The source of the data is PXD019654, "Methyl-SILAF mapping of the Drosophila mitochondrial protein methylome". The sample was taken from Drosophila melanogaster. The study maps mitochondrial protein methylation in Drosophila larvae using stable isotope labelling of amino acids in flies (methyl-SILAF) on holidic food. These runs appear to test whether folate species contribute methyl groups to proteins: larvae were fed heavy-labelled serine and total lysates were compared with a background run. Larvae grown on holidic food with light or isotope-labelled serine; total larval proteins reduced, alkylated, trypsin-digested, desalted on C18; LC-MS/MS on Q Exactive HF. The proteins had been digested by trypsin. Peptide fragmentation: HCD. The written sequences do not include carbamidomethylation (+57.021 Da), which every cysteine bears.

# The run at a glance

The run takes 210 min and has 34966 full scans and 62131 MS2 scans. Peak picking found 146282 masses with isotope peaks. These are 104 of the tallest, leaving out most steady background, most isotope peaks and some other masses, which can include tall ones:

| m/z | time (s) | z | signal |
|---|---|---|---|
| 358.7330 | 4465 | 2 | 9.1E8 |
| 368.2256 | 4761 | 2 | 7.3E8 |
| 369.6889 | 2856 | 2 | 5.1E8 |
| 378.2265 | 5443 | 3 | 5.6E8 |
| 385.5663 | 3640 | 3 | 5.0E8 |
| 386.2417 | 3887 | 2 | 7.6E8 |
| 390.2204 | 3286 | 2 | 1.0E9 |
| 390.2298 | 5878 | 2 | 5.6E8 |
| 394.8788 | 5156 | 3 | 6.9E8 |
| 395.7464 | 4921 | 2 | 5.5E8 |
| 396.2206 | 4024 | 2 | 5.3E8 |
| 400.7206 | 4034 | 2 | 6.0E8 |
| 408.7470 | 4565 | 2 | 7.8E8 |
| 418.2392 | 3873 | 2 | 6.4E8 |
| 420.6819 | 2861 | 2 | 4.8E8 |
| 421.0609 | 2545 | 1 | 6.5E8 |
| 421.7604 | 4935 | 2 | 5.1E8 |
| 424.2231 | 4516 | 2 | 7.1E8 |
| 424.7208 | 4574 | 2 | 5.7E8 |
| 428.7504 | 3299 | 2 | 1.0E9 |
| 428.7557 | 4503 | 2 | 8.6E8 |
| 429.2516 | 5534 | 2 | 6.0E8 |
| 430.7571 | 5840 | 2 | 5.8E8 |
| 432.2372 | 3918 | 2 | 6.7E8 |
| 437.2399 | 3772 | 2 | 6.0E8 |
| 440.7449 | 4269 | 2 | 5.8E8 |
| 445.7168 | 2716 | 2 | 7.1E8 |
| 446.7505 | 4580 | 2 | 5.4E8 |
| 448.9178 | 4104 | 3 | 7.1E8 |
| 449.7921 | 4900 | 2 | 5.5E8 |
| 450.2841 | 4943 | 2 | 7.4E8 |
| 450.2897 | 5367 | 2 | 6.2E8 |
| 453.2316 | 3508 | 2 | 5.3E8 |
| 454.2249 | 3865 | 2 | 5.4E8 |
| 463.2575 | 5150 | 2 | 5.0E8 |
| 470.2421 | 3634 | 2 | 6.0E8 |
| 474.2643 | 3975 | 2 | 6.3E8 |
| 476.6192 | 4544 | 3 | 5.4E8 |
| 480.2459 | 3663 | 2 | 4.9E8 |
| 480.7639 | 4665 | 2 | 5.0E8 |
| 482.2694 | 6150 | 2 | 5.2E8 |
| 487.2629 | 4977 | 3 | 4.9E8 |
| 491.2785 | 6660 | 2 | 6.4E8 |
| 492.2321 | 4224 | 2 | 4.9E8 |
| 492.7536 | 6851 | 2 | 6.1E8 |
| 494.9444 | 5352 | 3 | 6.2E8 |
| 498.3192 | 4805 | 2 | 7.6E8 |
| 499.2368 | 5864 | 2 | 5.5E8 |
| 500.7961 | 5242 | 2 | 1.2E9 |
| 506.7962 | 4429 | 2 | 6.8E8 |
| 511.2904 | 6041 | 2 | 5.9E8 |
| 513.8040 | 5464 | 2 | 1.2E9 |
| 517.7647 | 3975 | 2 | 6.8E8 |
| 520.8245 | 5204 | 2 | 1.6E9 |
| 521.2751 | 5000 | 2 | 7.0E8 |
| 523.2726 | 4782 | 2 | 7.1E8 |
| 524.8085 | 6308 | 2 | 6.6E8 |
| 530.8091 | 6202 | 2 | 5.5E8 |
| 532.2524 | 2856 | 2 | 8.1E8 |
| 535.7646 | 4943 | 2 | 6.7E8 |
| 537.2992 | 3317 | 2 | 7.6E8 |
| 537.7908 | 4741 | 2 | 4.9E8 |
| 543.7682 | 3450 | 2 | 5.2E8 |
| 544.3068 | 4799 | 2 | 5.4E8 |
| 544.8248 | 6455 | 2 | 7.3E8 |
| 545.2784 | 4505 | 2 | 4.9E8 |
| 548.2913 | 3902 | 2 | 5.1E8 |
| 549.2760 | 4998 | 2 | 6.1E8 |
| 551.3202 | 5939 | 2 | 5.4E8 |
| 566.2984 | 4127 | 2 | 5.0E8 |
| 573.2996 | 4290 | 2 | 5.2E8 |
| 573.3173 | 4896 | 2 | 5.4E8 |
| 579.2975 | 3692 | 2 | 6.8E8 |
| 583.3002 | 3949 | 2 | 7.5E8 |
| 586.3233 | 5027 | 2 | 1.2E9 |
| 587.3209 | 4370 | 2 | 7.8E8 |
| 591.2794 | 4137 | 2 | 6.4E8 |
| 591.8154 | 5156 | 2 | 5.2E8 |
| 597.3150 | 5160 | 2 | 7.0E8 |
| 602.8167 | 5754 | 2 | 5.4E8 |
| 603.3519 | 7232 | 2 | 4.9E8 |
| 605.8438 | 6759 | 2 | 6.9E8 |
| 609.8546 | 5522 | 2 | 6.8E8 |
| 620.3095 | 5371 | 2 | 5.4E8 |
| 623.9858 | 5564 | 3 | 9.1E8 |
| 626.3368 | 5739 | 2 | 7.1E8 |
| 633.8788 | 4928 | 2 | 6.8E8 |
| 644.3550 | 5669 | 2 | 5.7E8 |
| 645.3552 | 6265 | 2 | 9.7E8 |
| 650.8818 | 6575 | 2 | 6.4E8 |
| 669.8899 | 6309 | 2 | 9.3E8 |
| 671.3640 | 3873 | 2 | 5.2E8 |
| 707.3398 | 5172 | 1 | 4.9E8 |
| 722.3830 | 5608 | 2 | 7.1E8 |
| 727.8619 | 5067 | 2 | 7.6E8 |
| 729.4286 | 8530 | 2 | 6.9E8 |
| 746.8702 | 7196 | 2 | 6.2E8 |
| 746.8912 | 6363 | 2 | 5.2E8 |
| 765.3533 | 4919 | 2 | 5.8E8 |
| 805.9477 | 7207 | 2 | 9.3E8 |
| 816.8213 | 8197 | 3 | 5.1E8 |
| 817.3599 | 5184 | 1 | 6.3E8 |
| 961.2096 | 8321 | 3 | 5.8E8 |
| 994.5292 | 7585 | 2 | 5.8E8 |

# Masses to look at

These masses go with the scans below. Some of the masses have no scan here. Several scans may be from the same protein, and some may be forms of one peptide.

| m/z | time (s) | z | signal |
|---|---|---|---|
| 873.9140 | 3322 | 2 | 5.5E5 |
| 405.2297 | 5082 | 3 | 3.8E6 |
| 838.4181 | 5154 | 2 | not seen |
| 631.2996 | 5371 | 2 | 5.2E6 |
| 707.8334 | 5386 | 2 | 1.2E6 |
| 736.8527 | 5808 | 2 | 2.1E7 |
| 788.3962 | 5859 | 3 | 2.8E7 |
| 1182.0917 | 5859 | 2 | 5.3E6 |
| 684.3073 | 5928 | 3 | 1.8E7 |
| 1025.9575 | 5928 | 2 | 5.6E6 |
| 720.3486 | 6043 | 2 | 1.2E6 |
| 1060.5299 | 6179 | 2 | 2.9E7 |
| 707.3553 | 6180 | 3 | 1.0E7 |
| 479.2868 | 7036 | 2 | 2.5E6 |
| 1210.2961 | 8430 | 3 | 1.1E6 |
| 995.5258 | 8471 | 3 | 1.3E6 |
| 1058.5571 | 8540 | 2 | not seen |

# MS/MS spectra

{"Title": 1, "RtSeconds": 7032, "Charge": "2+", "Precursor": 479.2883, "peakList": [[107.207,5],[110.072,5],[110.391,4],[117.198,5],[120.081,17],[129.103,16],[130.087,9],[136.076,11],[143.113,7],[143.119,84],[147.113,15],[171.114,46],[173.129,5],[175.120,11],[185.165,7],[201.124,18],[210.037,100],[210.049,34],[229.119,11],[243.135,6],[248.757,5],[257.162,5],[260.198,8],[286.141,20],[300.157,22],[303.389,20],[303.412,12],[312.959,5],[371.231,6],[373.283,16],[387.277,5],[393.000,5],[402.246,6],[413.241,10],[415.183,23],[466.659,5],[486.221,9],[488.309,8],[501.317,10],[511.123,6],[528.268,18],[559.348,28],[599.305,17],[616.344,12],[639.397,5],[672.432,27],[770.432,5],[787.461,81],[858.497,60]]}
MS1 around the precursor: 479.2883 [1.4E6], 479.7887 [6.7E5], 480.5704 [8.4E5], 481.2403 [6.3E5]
What each peak is: 147.113 (y1 +K), 260.198 (y2 +L), 373.283 (y3 +L), 488.309 (y4 +D), 559.348 (y5 +A), 672.432 (y6 +I), 787.461 (y7 +D), 858.497 (y8 +A), 171.114 (b2 +VA), 286.141 (b3 +D), 129.103 (y1-18), 130.087 (y1-17), 770.432 (y7-17), 143.119 (a2), 201.124 (DI-28 internal), 229.119 (DI internal), 300.157 (ADI internal), 413.241 (IADL internal), 415.183 (DIAD internal)
Peptide call: VADIADLLK
How sure: 99%
From: Zinc carboxypeptidase A 1 (CG2915, Q86P95)

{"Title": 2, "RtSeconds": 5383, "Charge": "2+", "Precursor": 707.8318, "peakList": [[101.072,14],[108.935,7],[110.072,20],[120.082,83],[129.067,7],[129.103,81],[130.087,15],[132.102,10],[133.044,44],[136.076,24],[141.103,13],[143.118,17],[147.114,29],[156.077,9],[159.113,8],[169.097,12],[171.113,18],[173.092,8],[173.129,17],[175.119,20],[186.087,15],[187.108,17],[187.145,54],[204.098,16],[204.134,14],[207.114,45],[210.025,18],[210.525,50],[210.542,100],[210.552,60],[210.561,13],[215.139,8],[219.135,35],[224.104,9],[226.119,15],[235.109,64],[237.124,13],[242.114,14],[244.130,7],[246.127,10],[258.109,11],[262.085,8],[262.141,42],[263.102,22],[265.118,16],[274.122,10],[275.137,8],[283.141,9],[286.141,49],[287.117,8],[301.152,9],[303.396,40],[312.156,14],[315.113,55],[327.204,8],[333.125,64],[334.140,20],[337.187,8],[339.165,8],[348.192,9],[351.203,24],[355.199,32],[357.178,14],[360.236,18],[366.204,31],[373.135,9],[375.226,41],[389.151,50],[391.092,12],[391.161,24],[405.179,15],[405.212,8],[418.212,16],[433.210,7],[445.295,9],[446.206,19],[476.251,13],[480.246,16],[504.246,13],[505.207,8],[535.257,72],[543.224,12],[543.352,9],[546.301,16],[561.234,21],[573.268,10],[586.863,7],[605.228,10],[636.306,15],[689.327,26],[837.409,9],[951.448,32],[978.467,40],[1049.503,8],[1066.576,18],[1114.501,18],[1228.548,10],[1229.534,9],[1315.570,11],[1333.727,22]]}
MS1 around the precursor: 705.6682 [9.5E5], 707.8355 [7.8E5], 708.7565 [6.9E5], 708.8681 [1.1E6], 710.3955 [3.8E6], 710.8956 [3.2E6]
What each peak is: 147.114 (y1 +K), 204.134 (y2 +G), 351.203 (y3 +F), 480.246 (y4 +E), 951.448 (y8), 1114.501 (y9 +Y), 1228.548 (y10 +N), 1315.570 (y11 +S), 187.108 (b2 +VS), 301.152 (b3 +N), 129.103 (y1-18), 130.087 (y1-17), 169.097 (b2-18), 283.141 (b3-18), 446.206 (b4-18), 561.234 (b5-18), 159.113 (a2), 101.072 (immonium Q), 120.082 (immonium F), 136.076 (immonium Y)
Peptide call: VSNYDDLQEFGK
How sure: 99%
From: Zinc carboxypeptidase A 1 (CG2915, Q86P95)

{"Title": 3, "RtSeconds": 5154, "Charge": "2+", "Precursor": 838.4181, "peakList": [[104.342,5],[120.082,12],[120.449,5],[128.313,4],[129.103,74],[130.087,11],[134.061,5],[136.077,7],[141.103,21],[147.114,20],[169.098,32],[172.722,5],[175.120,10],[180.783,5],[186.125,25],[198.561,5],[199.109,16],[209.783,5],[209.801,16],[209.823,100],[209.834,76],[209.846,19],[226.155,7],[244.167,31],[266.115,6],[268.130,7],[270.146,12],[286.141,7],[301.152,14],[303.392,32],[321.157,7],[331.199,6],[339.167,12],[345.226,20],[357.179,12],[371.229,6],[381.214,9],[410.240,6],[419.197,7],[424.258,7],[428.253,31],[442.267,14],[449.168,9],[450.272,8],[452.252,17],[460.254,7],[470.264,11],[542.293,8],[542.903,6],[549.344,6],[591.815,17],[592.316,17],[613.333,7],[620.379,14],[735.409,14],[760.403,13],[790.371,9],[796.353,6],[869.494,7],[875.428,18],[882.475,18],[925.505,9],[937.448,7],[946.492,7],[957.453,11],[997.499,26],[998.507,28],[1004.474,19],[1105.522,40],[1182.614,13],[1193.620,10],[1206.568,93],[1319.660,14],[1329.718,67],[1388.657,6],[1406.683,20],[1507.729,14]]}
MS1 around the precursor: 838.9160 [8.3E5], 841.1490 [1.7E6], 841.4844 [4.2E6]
What each peak is: 147.114 (y1 +K), 244.167 (y2 +P), 331.199 (y3 +S), 428.253 (y4 +P), 542.293 (y5 +N), 613.333 (y6 +A), 760.403 (y7 +F), 875.428 (y8 +D), 1004.474 (y9 +E), 1105.522 (y10 +T), 1206.568 (y11 +T), 1319.660 (y12 +L), 1406.683 (y13 +S), 1507.729 (y14 +T), 169.098 (b2 +AP), 270.146 (b3 +T), 357.179 (b4 +S), 470.264 (b5 +L), 129.103 (y1-18), 130.087 (y1-17), 226.155 (y2-18), 410.240 (y4-18), 339.167 (b4-18), 452.252 (b5-18), 141.103 (a2), 442.267 (a5), 268.130 (PTS-18 internal), 286.141 (PTS internal), 120.082 (immonium F)
Peptide call: APTSLTTEDFANPSPK
How sure: 99%
From: NADH dehydrogenase [ubiquinone] 1 beta subcomplex subunit 11, mitochondrial (NP15.6, Q9V3L7)

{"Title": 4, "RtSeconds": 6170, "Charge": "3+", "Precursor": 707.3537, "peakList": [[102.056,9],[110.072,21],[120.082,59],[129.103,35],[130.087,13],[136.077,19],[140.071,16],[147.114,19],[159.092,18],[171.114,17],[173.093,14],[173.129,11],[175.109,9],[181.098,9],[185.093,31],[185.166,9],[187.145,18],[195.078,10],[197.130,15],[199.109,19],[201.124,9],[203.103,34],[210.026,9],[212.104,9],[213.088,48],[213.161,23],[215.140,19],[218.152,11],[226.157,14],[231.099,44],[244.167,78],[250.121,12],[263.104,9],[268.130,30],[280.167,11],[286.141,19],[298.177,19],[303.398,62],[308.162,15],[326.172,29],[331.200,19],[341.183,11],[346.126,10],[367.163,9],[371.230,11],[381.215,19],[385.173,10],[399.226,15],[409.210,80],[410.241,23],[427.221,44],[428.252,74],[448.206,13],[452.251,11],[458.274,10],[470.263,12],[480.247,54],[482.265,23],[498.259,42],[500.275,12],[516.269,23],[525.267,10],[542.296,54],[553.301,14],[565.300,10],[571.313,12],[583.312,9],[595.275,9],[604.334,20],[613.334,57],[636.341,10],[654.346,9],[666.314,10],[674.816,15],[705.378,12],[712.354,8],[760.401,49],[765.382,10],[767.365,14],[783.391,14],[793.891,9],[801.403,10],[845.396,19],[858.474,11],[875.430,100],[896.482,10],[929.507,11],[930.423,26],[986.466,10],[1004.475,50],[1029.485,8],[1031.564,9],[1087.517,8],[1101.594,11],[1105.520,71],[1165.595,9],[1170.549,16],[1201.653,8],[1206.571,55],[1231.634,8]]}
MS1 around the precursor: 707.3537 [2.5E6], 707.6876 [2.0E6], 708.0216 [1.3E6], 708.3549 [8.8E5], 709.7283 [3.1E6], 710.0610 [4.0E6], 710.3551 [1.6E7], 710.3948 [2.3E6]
Against scan 3, this peptide measures about 444.22 Da heavier. Shared peaks include that scan's y4, y5, y6, y7, y8, y9, y10 and y11. Moved by the same mass: scan 3's b4 to 801.403 (b8 here).
What each peak is: 147.114 (y1 +K), 244.167 (y2 +P), 331.200 (y3 +S), 428.252 (y4 +P), 542.296 (y5 +N), 613.334 (y6 +A), 760.401 (y7 +F), 875.430 (y8 +D), 1004.475 (y9 +E), 1105.520 (y10 +T), 1206.571 (y11 +T), 231.099 (b2 +ET), 516.269 (b5 +ITA), 801.403 (b8 +PTS), 129.103 (y1-18), 130.087 (y1-17), 226.157 (y2-18), 410.241 (y4-18), 525.267 (y5-17), 986.466 (y9-18), 1087.517 (y10-18), 595.275 (y11-17^2+), 793.891 (y15-18^2+), 213.088 (b2-18), 326.172 (b3-18), 427.221 (b4-18), 498.259 (b5-18), 783.391 (b8-18), 896.482 (b9-18), 102.056 (a1), 203.103 (a2), 171.114 (PT-28 internal), 173.093 (TA internal), 173.129 (SL-28 internal), 181.098 (PT-18 internal), 185.093 (PS internal), 187.145 (TI-28 internal), 197.130 (TI-18 internal), 199.109 (PT internal), 201.124 (SL internal), 212.104 (NP internal), 215.140 (TI internal), 263.104 (DF internal), 268.130 (PTS-18 internal), 286.141 (PTS internal), 346.126 (TED internal), 399.226 (PTSL internal), 500.275 (PTSLT internal), 120.082 (immonium F)
Peptide call: ETITAPTSLTTEDFANPSPK
How sure: 99%
From: NADH dehydrogenase [ubiquinone] 1 beta subcomplex subunit 11, mitochondrial (NP15.6, Q9V3L7)

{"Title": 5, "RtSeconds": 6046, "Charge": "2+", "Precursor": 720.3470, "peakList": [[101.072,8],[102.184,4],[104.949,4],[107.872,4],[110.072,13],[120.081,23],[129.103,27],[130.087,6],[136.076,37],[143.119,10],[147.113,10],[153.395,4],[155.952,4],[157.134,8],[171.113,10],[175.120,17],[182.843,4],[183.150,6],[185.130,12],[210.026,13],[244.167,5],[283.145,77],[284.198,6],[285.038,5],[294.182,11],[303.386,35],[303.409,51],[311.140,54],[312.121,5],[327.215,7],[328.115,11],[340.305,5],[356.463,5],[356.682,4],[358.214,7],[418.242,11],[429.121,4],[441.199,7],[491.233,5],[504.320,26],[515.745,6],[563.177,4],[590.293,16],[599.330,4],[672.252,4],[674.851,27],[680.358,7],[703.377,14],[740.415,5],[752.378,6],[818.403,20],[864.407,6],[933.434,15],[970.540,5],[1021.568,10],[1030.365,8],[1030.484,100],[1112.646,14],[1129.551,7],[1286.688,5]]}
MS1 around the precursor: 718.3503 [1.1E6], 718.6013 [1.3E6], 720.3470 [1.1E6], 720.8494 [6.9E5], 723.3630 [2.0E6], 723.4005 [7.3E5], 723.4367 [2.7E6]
What each peak is: 175.120 (y1 +R), 418.242 (y4 +ATA), 590.293 (y6 +GD), 703.377 (y7 +I), 818.403 (y8 +D), 933.434 (y9 +D), 1030.484 (y10 +P), 515.745 (y10^2+), 1129.551 (y11 +V), 311.140 (b2 +FY), 283.145 (a2), 143.119 (IG-28 internal), 171.113 (IG internal), 328.115 (PDD internal), 441.199 (PDDI internal), 120.081 (immonium F), 136.076 (immonium Y)
Peptide call: FYVPDDIGDATAR
How sure: 99%
From: Uncharacterized protein, isoform A (Dmel\CG13654, Q9VBW1)

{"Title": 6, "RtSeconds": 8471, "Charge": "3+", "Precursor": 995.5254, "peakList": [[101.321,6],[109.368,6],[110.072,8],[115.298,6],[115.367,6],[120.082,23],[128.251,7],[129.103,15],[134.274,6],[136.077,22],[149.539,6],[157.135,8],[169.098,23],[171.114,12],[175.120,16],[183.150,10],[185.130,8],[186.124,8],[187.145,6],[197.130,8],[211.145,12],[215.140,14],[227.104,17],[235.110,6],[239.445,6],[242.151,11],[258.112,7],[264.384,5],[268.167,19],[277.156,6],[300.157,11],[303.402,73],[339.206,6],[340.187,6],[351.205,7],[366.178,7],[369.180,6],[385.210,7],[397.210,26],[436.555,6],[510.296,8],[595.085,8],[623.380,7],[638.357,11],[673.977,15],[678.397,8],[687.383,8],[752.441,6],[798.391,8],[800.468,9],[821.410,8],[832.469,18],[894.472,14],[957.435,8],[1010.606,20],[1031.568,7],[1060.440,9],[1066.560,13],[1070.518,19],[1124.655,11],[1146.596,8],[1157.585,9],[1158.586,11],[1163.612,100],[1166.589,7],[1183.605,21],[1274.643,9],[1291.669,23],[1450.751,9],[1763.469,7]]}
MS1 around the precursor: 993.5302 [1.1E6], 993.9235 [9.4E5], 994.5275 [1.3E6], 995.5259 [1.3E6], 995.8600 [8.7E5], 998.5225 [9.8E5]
What each peak is: 175.120 (y1 +R), 678.397 (y6), 894.472 (y8 +SE), 1066.560 (y10 +TA), 1163.612 (y11 +P), 1291.669 (y12 +Q), 957.435 (b9), 1070.518 (b10 +I), 1183.605 (b11 +L), 1274.643 (y12-17), 268.167 (PAV internal), 300.157 (AVE internal), 339.206 (IQP internal), 397.210 (PAVE internal), 510.296 (PAVEI internal), 638.357 (PAVEIQ internal), 120.082 (immonium F)
Peptide call: GPPDSQDLFILPAVEIQPTASEAFTAIR with an M+1 precursor
How sure: 90%
From: Zinc carboxypeptidase A 1 (CG2915, Q86P95)

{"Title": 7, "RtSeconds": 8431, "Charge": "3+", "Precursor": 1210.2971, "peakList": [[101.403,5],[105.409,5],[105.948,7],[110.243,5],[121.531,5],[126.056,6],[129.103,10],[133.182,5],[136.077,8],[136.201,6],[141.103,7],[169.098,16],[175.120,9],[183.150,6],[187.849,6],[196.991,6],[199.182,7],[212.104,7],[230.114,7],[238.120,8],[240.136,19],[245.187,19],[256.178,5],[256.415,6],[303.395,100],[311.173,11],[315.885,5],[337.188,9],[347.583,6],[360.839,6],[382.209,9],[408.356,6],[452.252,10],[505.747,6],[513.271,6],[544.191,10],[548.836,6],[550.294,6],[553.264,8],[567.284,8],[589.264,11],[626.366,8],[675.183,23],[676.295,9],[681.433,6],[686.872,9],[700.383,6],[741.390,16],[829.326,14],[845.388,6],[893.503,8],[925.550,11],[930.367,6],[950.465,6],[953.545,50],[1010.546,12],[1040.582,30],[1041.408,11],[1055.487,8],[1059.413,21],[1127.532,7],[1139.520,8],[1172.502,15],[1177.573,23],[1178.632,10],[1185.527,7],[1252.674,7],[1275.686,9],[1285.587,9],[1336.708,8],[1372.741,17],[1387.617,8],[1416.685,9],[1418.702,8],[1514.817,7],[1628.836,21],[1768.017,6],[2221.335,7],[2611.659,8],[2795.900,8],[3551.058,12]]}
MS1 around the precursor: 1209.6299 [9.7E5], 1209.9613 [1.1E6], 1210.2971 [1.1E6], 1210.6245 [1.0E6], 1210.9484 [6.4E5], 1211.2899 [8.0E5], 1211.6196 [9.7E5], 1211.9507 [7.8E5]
What each peak is: 245.187 (y2 +II), 1416.685 (y13), 626.366 (b6), 741.390 (b7 +D), 953.545 (b9 +LV), 1040.582 (b10 +S), 1628.836 (b15), 382.209 (b3-17), 925.550 (a9), 136.077 (immonium Y)
Peptide call: RELAGVDLVSPNYVDPASITLPSDEDLGDTEIII with an M+2 precursor
How sure: 60%
From: NADH dehydrogenase [ubiquinone] 1 beta subcomplex subunit 11, mitochondrial (NP15.6, Q9V3L7), if the peptide is right

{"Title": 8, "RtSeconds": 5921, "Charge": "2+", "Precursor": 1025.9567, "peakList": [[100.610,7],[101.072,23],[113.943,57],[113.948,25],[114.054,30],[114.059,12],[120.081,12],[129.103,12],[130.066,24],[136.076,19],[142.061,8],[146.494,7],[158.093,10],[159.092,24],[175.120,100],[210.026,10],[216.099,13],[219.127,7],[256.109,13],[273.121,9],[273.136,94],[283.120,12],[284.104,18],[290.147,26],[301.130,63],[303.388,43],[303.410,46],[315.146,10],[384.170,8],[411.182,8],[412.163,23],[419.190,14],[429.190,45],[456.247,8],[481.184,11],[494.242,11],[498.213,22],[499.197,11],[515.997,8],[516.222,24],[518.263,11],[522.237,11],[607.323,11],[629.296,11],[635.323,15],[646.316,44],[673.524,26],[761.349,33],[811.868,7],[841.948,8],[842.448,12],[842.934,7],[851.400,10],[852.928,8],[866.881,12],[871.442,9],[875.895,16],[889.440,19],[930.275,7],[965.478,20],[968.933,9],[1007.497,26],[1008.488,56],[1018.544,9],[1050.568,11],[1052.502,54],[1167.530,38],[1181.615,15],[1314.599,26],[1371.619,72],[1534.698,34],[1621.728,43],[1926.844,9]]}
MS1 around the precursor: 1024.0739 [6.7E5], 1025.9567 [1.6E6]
What each peak is: 175.120 (y1 +R), 290.147 (y2 +D), 419.190 (y3 +E), 518.263 (y4 +V), 646.316 (y5 +Q), 761.349 (y6 +D), 889.440 (y7 +K), 1052.502 (y8 +Y), 1167.530 (y9 +D), 1314.599 (y10 +F), 1371.619 (y11 +G), 1534.698 (y12 +Y), 1621.728 (y13 +S), 301.130 (b2 +NW), 429.190 (b3 +Q), 516.222 (b4 +S), 158.093 (y1-17), 273.121 (y2-17), 629.296 (y5-17), 866.881 (y14-17^2+), 283.120 (b2-18), 284.104 (b2-17), 411.182 (b3-18), 412.163 (b3-17), 498.213 (b4-18), 499.197 (b4-17), 273.136 (a2), 216.099 (QS internal), 315.146 (WQ internal), 101.072 (immonium Q), 120.081 (immonium F), 136.076 (immonium Y), 159.092 (immonium W)
Peptide call: NWQSYGFDYKDQVEDR with an M+1 precursor
How sure: 99%
From: NADH dehydrogenase [ubiquinone] 1 beta subcomplex subunit 11, mitochondrial (NP15.6, Q9V3L7)

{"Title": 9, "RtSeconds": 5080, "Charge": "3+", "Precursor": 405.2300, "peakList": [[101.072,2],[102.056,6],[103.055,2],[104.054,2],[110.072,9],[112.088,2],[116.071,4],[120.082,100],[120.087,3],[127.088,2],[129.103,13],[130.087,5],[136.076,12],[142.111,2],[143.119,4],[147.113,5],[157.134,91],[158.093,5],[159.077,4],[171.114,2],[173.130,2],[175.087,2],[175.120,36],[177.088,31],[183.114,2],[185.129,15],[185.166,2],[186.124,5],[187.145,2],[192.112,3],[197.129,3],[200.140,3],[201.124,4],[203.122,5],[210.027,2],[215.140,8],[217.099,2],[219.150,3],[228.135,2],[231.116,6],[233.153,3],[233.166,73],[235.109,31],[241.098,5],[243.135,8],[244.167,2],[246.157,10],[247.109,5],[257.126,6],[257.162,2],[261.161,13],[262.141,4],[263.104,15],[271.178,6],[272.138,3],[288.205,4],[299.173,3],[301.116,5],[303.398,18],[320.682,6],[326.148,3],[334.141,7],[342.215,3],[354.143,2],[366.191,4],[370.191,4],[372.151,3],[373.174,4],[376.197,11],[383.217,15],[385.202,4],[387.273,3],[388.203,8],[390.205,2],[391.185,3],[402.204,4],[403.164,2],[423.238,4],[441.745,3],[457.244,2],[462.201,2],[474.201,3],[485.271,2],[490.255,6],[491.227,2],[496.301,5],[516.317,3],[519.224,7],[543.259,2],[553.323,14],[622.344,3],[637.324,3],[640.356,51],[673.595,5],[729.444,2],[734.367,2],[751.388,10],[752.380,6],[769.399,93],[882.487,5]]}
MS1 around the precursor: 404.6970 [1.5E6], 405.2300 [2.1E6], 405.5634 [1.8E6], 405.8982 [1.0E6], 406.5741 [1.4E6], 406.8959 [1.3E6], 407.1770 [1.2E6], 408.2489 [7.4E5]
What each peak is: 175.120 (y1 +R), 246.157 (y2 +A), 383.217 (y3 +H), 192.112 (y3^2+), 496.301 (y4 +I), 553.323 (y5 +G), 640.356 (y6 +S), 320.682 (y6^2+), 769.399 (y7 +E), 385.202 (y7^2+), 882.487 (y8 +I), 441.745 (y8^2+), 185.129 (b2 +AI), 158.093 (y1-17), 366.191 (y3-17), 622.344 (y6-18), 751.388 (y7-18), 376.197 (y7-18^2+), 157.134 (a2), 143.119 (GI-28 internal), 171.114 (GI internal), 215.140 (IE-28 internal), 233.166 (IF-28 internal), 243.135 (IE internal), 261.161 (IF internal), 390.205 (FIE internal), 102.056 (immonium E), 110.072 (immonium H), 112.088 (immonium R-17), 120.082 (immonium F)
Peptide call: AIFIESGIHAR
How sure: 99%
From: Zinc carboxypeptidase A 1 (CG2915, Q86P95)

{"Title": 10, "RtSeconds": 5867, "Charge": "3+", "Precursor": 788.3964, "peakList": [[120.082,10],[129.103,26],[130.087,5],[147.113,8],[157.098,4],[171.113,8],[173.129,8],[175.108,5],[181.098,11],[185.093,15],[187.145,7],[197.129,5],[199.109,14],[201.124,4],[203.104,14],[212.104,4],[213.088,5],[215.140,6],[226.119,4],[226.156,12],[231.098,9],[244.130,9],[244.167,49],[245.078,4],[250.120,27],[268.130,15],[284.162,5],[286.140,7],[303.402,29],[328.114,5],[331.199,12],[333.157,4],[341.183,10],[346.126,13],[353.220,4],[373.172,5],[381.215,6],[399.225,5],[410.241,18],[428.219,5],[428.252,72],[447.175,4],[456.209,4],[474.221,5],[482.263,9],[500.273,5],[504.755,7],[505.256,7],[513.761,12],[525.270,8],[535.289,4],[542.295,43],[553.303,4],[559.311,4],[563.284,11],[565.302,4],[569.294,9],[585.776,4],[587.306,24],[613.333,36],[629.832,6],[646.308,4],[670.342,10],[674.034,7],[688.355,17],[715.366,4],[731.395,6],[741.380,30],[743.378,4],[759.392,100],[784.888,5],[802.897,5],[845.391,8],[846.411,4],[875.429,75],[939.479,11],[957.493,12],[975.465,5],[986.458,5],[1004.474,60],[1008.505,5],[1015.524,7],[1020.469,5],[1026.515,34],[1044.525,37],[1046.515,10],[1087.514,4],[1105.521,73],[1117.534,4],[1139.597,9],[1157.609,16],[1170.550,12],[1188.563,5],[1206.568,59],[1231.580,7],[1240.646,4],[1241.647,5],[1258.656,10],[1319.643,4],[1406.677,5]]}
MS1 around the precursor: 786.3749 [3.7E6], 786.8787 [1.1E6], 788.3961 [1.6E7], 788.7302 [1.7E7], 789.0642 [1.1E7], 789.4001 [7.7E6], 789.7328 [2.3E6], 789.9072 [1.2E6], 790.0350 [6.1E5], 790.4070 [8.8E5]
Against scan 4, this peptide measures about 243.13 Da heavier. Shared peaks include scan 4's y3, y4, y5, y6, y8, y9, y10 and y11. Moved by the same mass: that scan's b2 to 474.221 (b4 here), b5 to 759.392 (b7 here), b8 to 1044.525 (b10 here).
What each peak is: 147.113 (y1 +K), 244.167 (y2 +P), 331.199 (y3 +S), 428.252 (y4 +P), 542.295 (y5 +N), 613.333 (y6 +A), 875.429 (y8 +DF), 1004.474 (y9 +E), 1105.521 (y10 +T), 1206.568 (y11 +T), 1319.643 (y12 +L), 1406.677 (y13 +S), 802.897 (y15^2+ +PT), 244.130 (b2 +KD), 373.172 (b3 +E), 474.221 (b4 +T), 587.306 (b5 +I), 688.355 (b6 +T), 759.392 (b7 +A), 957.493 (b9 +PT), 1044.525 (b10 +S), 1157.609 (b11 +L), 1258.656 (b12 +T), 629.832 (b12^2+), 129.103 (y1-18), 130.087 (y1-17), 226.156 (y2-18), 157.098 (y3-18^2+), 410.241 (y4-18), 525.270 (y5-17), 743.378 (y7-17), 986.458 (y9-18), 1087.514 (y10-18), 1188.563 (y11-18), 226.119 (b2-18), 456.209 (b4-18), 569.294 (b5-18), 670.342 (b6-18), 741.380 (b7-18), 939.479 (b9-18), 1026.515 (b10-18), 513.761 (b10-18^2+), 1139.597 (b11-18), 1240.646 (b12-18), 559.311 (a5), 731.395 (a7), 171.113 (PT-28 internal), 173.129 (SL-28 internal), 175.108 (TT-28 internal), 181.098 (PT-18 internal), 185.093 (PS internal), 187.145 (TI-28 internal), 197.129 (TI-18 internal), 199.109 (PT internal), 201.124 (SL internal), 203.104 (TT internal), 212.104 (NP internal), 213.088 (ET-18 internal), 215.140 (TI internal), 231.098 (ET internal), 245.078 (DE internal), 268.130 (PTS-18 internal), 286.140 (PTS internal), 328.114 (DET-18 internal), 333.157 (FAN internal), 346.126 (DET internal), 399.225 (PTSL internal), 447.175 (TTED internal), 500.273 (PTSLT internal), 120.082 (immonium F), 1241.647 (b12-18 13C)
Peptide call: KDETITAPTSLTTEDFANPSPK
How sure: 99%
From: NADH dehydrogenase [ubiquinone] 1 beta subcomplex subunit 11, mitochondrial (NP15.6, Q9V3L7)

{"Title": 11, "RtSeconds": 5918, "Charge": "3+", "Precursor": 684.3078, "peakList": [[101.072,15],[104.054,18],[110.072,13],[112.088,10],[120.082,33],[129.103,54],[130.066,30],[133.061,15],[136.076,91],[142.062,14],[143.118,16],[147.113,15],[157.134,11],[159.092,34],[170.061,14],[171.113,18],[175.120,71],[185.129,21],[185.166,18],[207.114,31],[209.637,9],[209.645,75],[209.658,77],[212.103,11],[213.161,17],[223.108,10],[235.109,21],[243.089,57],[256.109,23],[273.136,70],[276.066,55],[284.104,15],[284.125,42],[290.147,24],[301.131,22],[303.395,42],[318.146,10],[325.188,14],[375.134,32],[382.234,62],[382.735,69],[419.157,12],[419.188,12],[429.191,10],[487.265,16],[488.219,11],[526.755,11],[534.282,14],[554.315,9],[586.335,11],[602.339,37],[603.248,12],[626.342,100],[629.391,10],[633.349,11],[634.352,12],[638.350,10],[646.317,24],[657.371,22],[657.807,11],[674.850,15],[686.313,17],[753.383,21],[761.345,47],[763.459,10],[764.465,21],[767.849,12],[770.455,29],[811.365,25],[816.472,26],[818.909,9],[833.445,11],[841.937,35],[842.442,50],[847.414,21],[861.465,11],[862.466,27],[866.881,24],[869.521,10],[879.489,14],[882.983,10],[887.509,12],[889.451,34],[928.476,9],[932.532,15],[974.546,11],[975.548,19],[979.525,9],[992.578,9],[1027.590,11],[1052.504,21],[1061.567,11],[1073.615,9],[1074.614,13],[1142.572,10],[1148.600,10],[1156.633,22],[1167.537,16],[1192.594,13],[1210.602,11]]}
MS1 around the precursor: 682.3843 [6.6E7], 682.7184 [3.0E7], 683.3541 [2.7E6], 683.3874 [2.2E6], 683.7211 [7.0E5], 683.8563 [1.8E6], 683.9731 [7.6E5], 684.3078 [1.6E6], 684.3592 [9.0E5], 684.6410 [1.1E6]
What each peak is: 175.120 (y1 +R), 290.147 (y2 +D), 419.188 (y3 +E), 646.317 (y5 +QV), 761.345 (y6 +D), 889.451 (y7 +K), 1052.504 (y8 +Y), 526.755 (y8^2+), 1167.537 (y9 +D), 657.807 (y10^2+ +F), 686.313 (y11^2+ +G), 767.849 (y12^2+ +Y), 811.365 (y13^2+ +S), 301.131 (b2 +NW), 429.191 (b3 +Q), 866.881 (y14-17^2+), 284.104 (b2-17), 273.136 (a2), 101.072 (immonium Q), 112.088 (immonium R-17), 120.082 (immonium F), 136.076 (immonium Y), 159.092 (immonium W)
Peptide call: NWQSYGFDYKDQVEDR with an M+1 precursor
How sure: 99%
From: NADH dehydrogenase [ubiquinone] 1 beta subcomplex subunit 11, mitochondrial (NP15.6, Q9V3L7)

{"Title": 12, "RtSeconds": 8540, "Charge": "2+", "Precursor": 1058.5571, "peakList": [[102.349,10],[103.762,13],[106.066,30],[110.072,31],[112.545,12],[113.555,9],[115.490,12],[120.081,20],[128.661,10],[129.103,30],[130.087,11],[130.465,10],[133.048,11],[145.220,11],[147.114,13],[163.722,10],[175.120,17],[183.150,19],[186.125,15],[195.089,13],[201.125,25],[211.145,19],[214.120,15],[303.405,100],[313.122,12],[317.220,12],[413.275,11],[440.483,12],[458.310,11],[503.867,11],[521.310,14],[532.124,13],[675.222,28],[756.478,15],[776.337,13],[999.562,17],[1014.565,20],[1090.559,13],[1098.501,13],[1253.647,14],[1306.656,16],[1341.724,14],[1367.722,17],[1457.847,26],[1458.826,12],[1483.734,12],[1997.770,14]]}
What each peak is: no assignments
Peptide call: none found

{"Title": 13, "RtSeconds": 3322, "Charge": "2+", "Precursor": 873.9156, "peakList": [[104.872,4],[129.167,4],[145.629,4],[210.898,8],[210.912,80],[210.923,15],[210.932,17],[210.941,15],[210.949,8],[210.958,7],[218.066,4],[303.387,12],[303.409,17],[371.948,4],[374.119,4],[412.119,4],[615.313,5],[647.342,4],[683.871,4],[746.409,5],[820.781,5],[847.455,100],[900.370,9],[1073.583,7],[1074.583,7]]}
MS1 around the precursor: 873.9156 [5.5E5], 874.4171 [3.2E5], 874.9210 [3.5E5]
What each peak is: no assignments
Peptide call: no confident match

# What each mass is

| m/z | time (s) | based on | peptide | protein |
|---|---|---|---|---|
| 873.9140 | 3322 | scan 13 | no label | - |
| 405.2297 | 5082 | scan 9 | AIFIESGIHAR | Zinc carboxypeptidase A 1 (Q86P95) |
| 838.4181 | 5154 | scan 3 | APTSLTTEDFANPSPK | NP15.6 |
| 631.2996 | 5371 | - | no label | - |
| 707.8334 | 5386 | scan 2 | VSNYDDLQEFGK | Zinc carboxypeptidase A 1 (Q86P95) |
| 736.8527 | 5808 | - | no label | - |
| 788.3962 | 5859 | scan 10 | KDETITAPTSLTTEDFANPSPK | NP15.6 |
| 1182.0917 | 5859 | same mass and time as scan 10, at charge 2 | KDETITAPTSLTTEDFANPSPK | NP15.6 |
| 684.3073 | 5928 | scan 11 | NWQSYGFDYKDQVEDR with an M+1 precursor | NP15.6 |
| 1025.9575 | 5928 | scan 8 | NWQSYGFDYKDQVEDR with an M+1 precursor | NP15.6 |
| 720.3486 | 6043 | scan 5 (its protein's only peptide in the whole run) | FYVPDDIGDATAR | Uncharacterized protein, isoform A (Q9VBW1) (rests on one peptide) |
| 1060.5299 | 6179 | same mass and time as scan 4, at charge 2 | ETITAPTSLTTEDFANPSPK | NP15.6 |
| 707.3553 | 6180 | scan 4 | ETITAPTSLTTEDFANPSPK | NP15.6 |
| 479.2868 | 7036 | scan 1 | VADIADLLK | Zinc carboxypeptidase A 1 (Q86P95) |
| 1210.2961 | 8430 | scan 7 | RELAGVDLVSPNYVDPASITLPSDEDLGDTEIII with an M+2 precursor (uncertain) | NP15.6, if the peptide is right |
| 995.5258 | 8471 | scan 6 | GPPDSQDLFILPAVEIQPTASEAFTAIR with an M+1 precursor | Zinc carboxypeptidase A 1 (Q86P95) |
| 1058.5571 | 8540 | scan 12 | no label | - |

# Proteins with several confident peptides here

- Scans 1, 2, 6 and 9: 4 peptides of Zinc carboxypeptidase A 1 (CG2915, Q86P95). These scans cover residues 106-114, 201-211, 352-363 and 413-440 of its 453 residues.
- Scans 3, 4, 8, 10 and 11: 4 peptides of NADH dehydrogenase [ubiquinone] 1 beta subcomplex subunit 11, mitochondrial (NP15.6, Q9V3L7). These scans cover residues 35-72 of its 150 residues. Scan 7 may belong here too.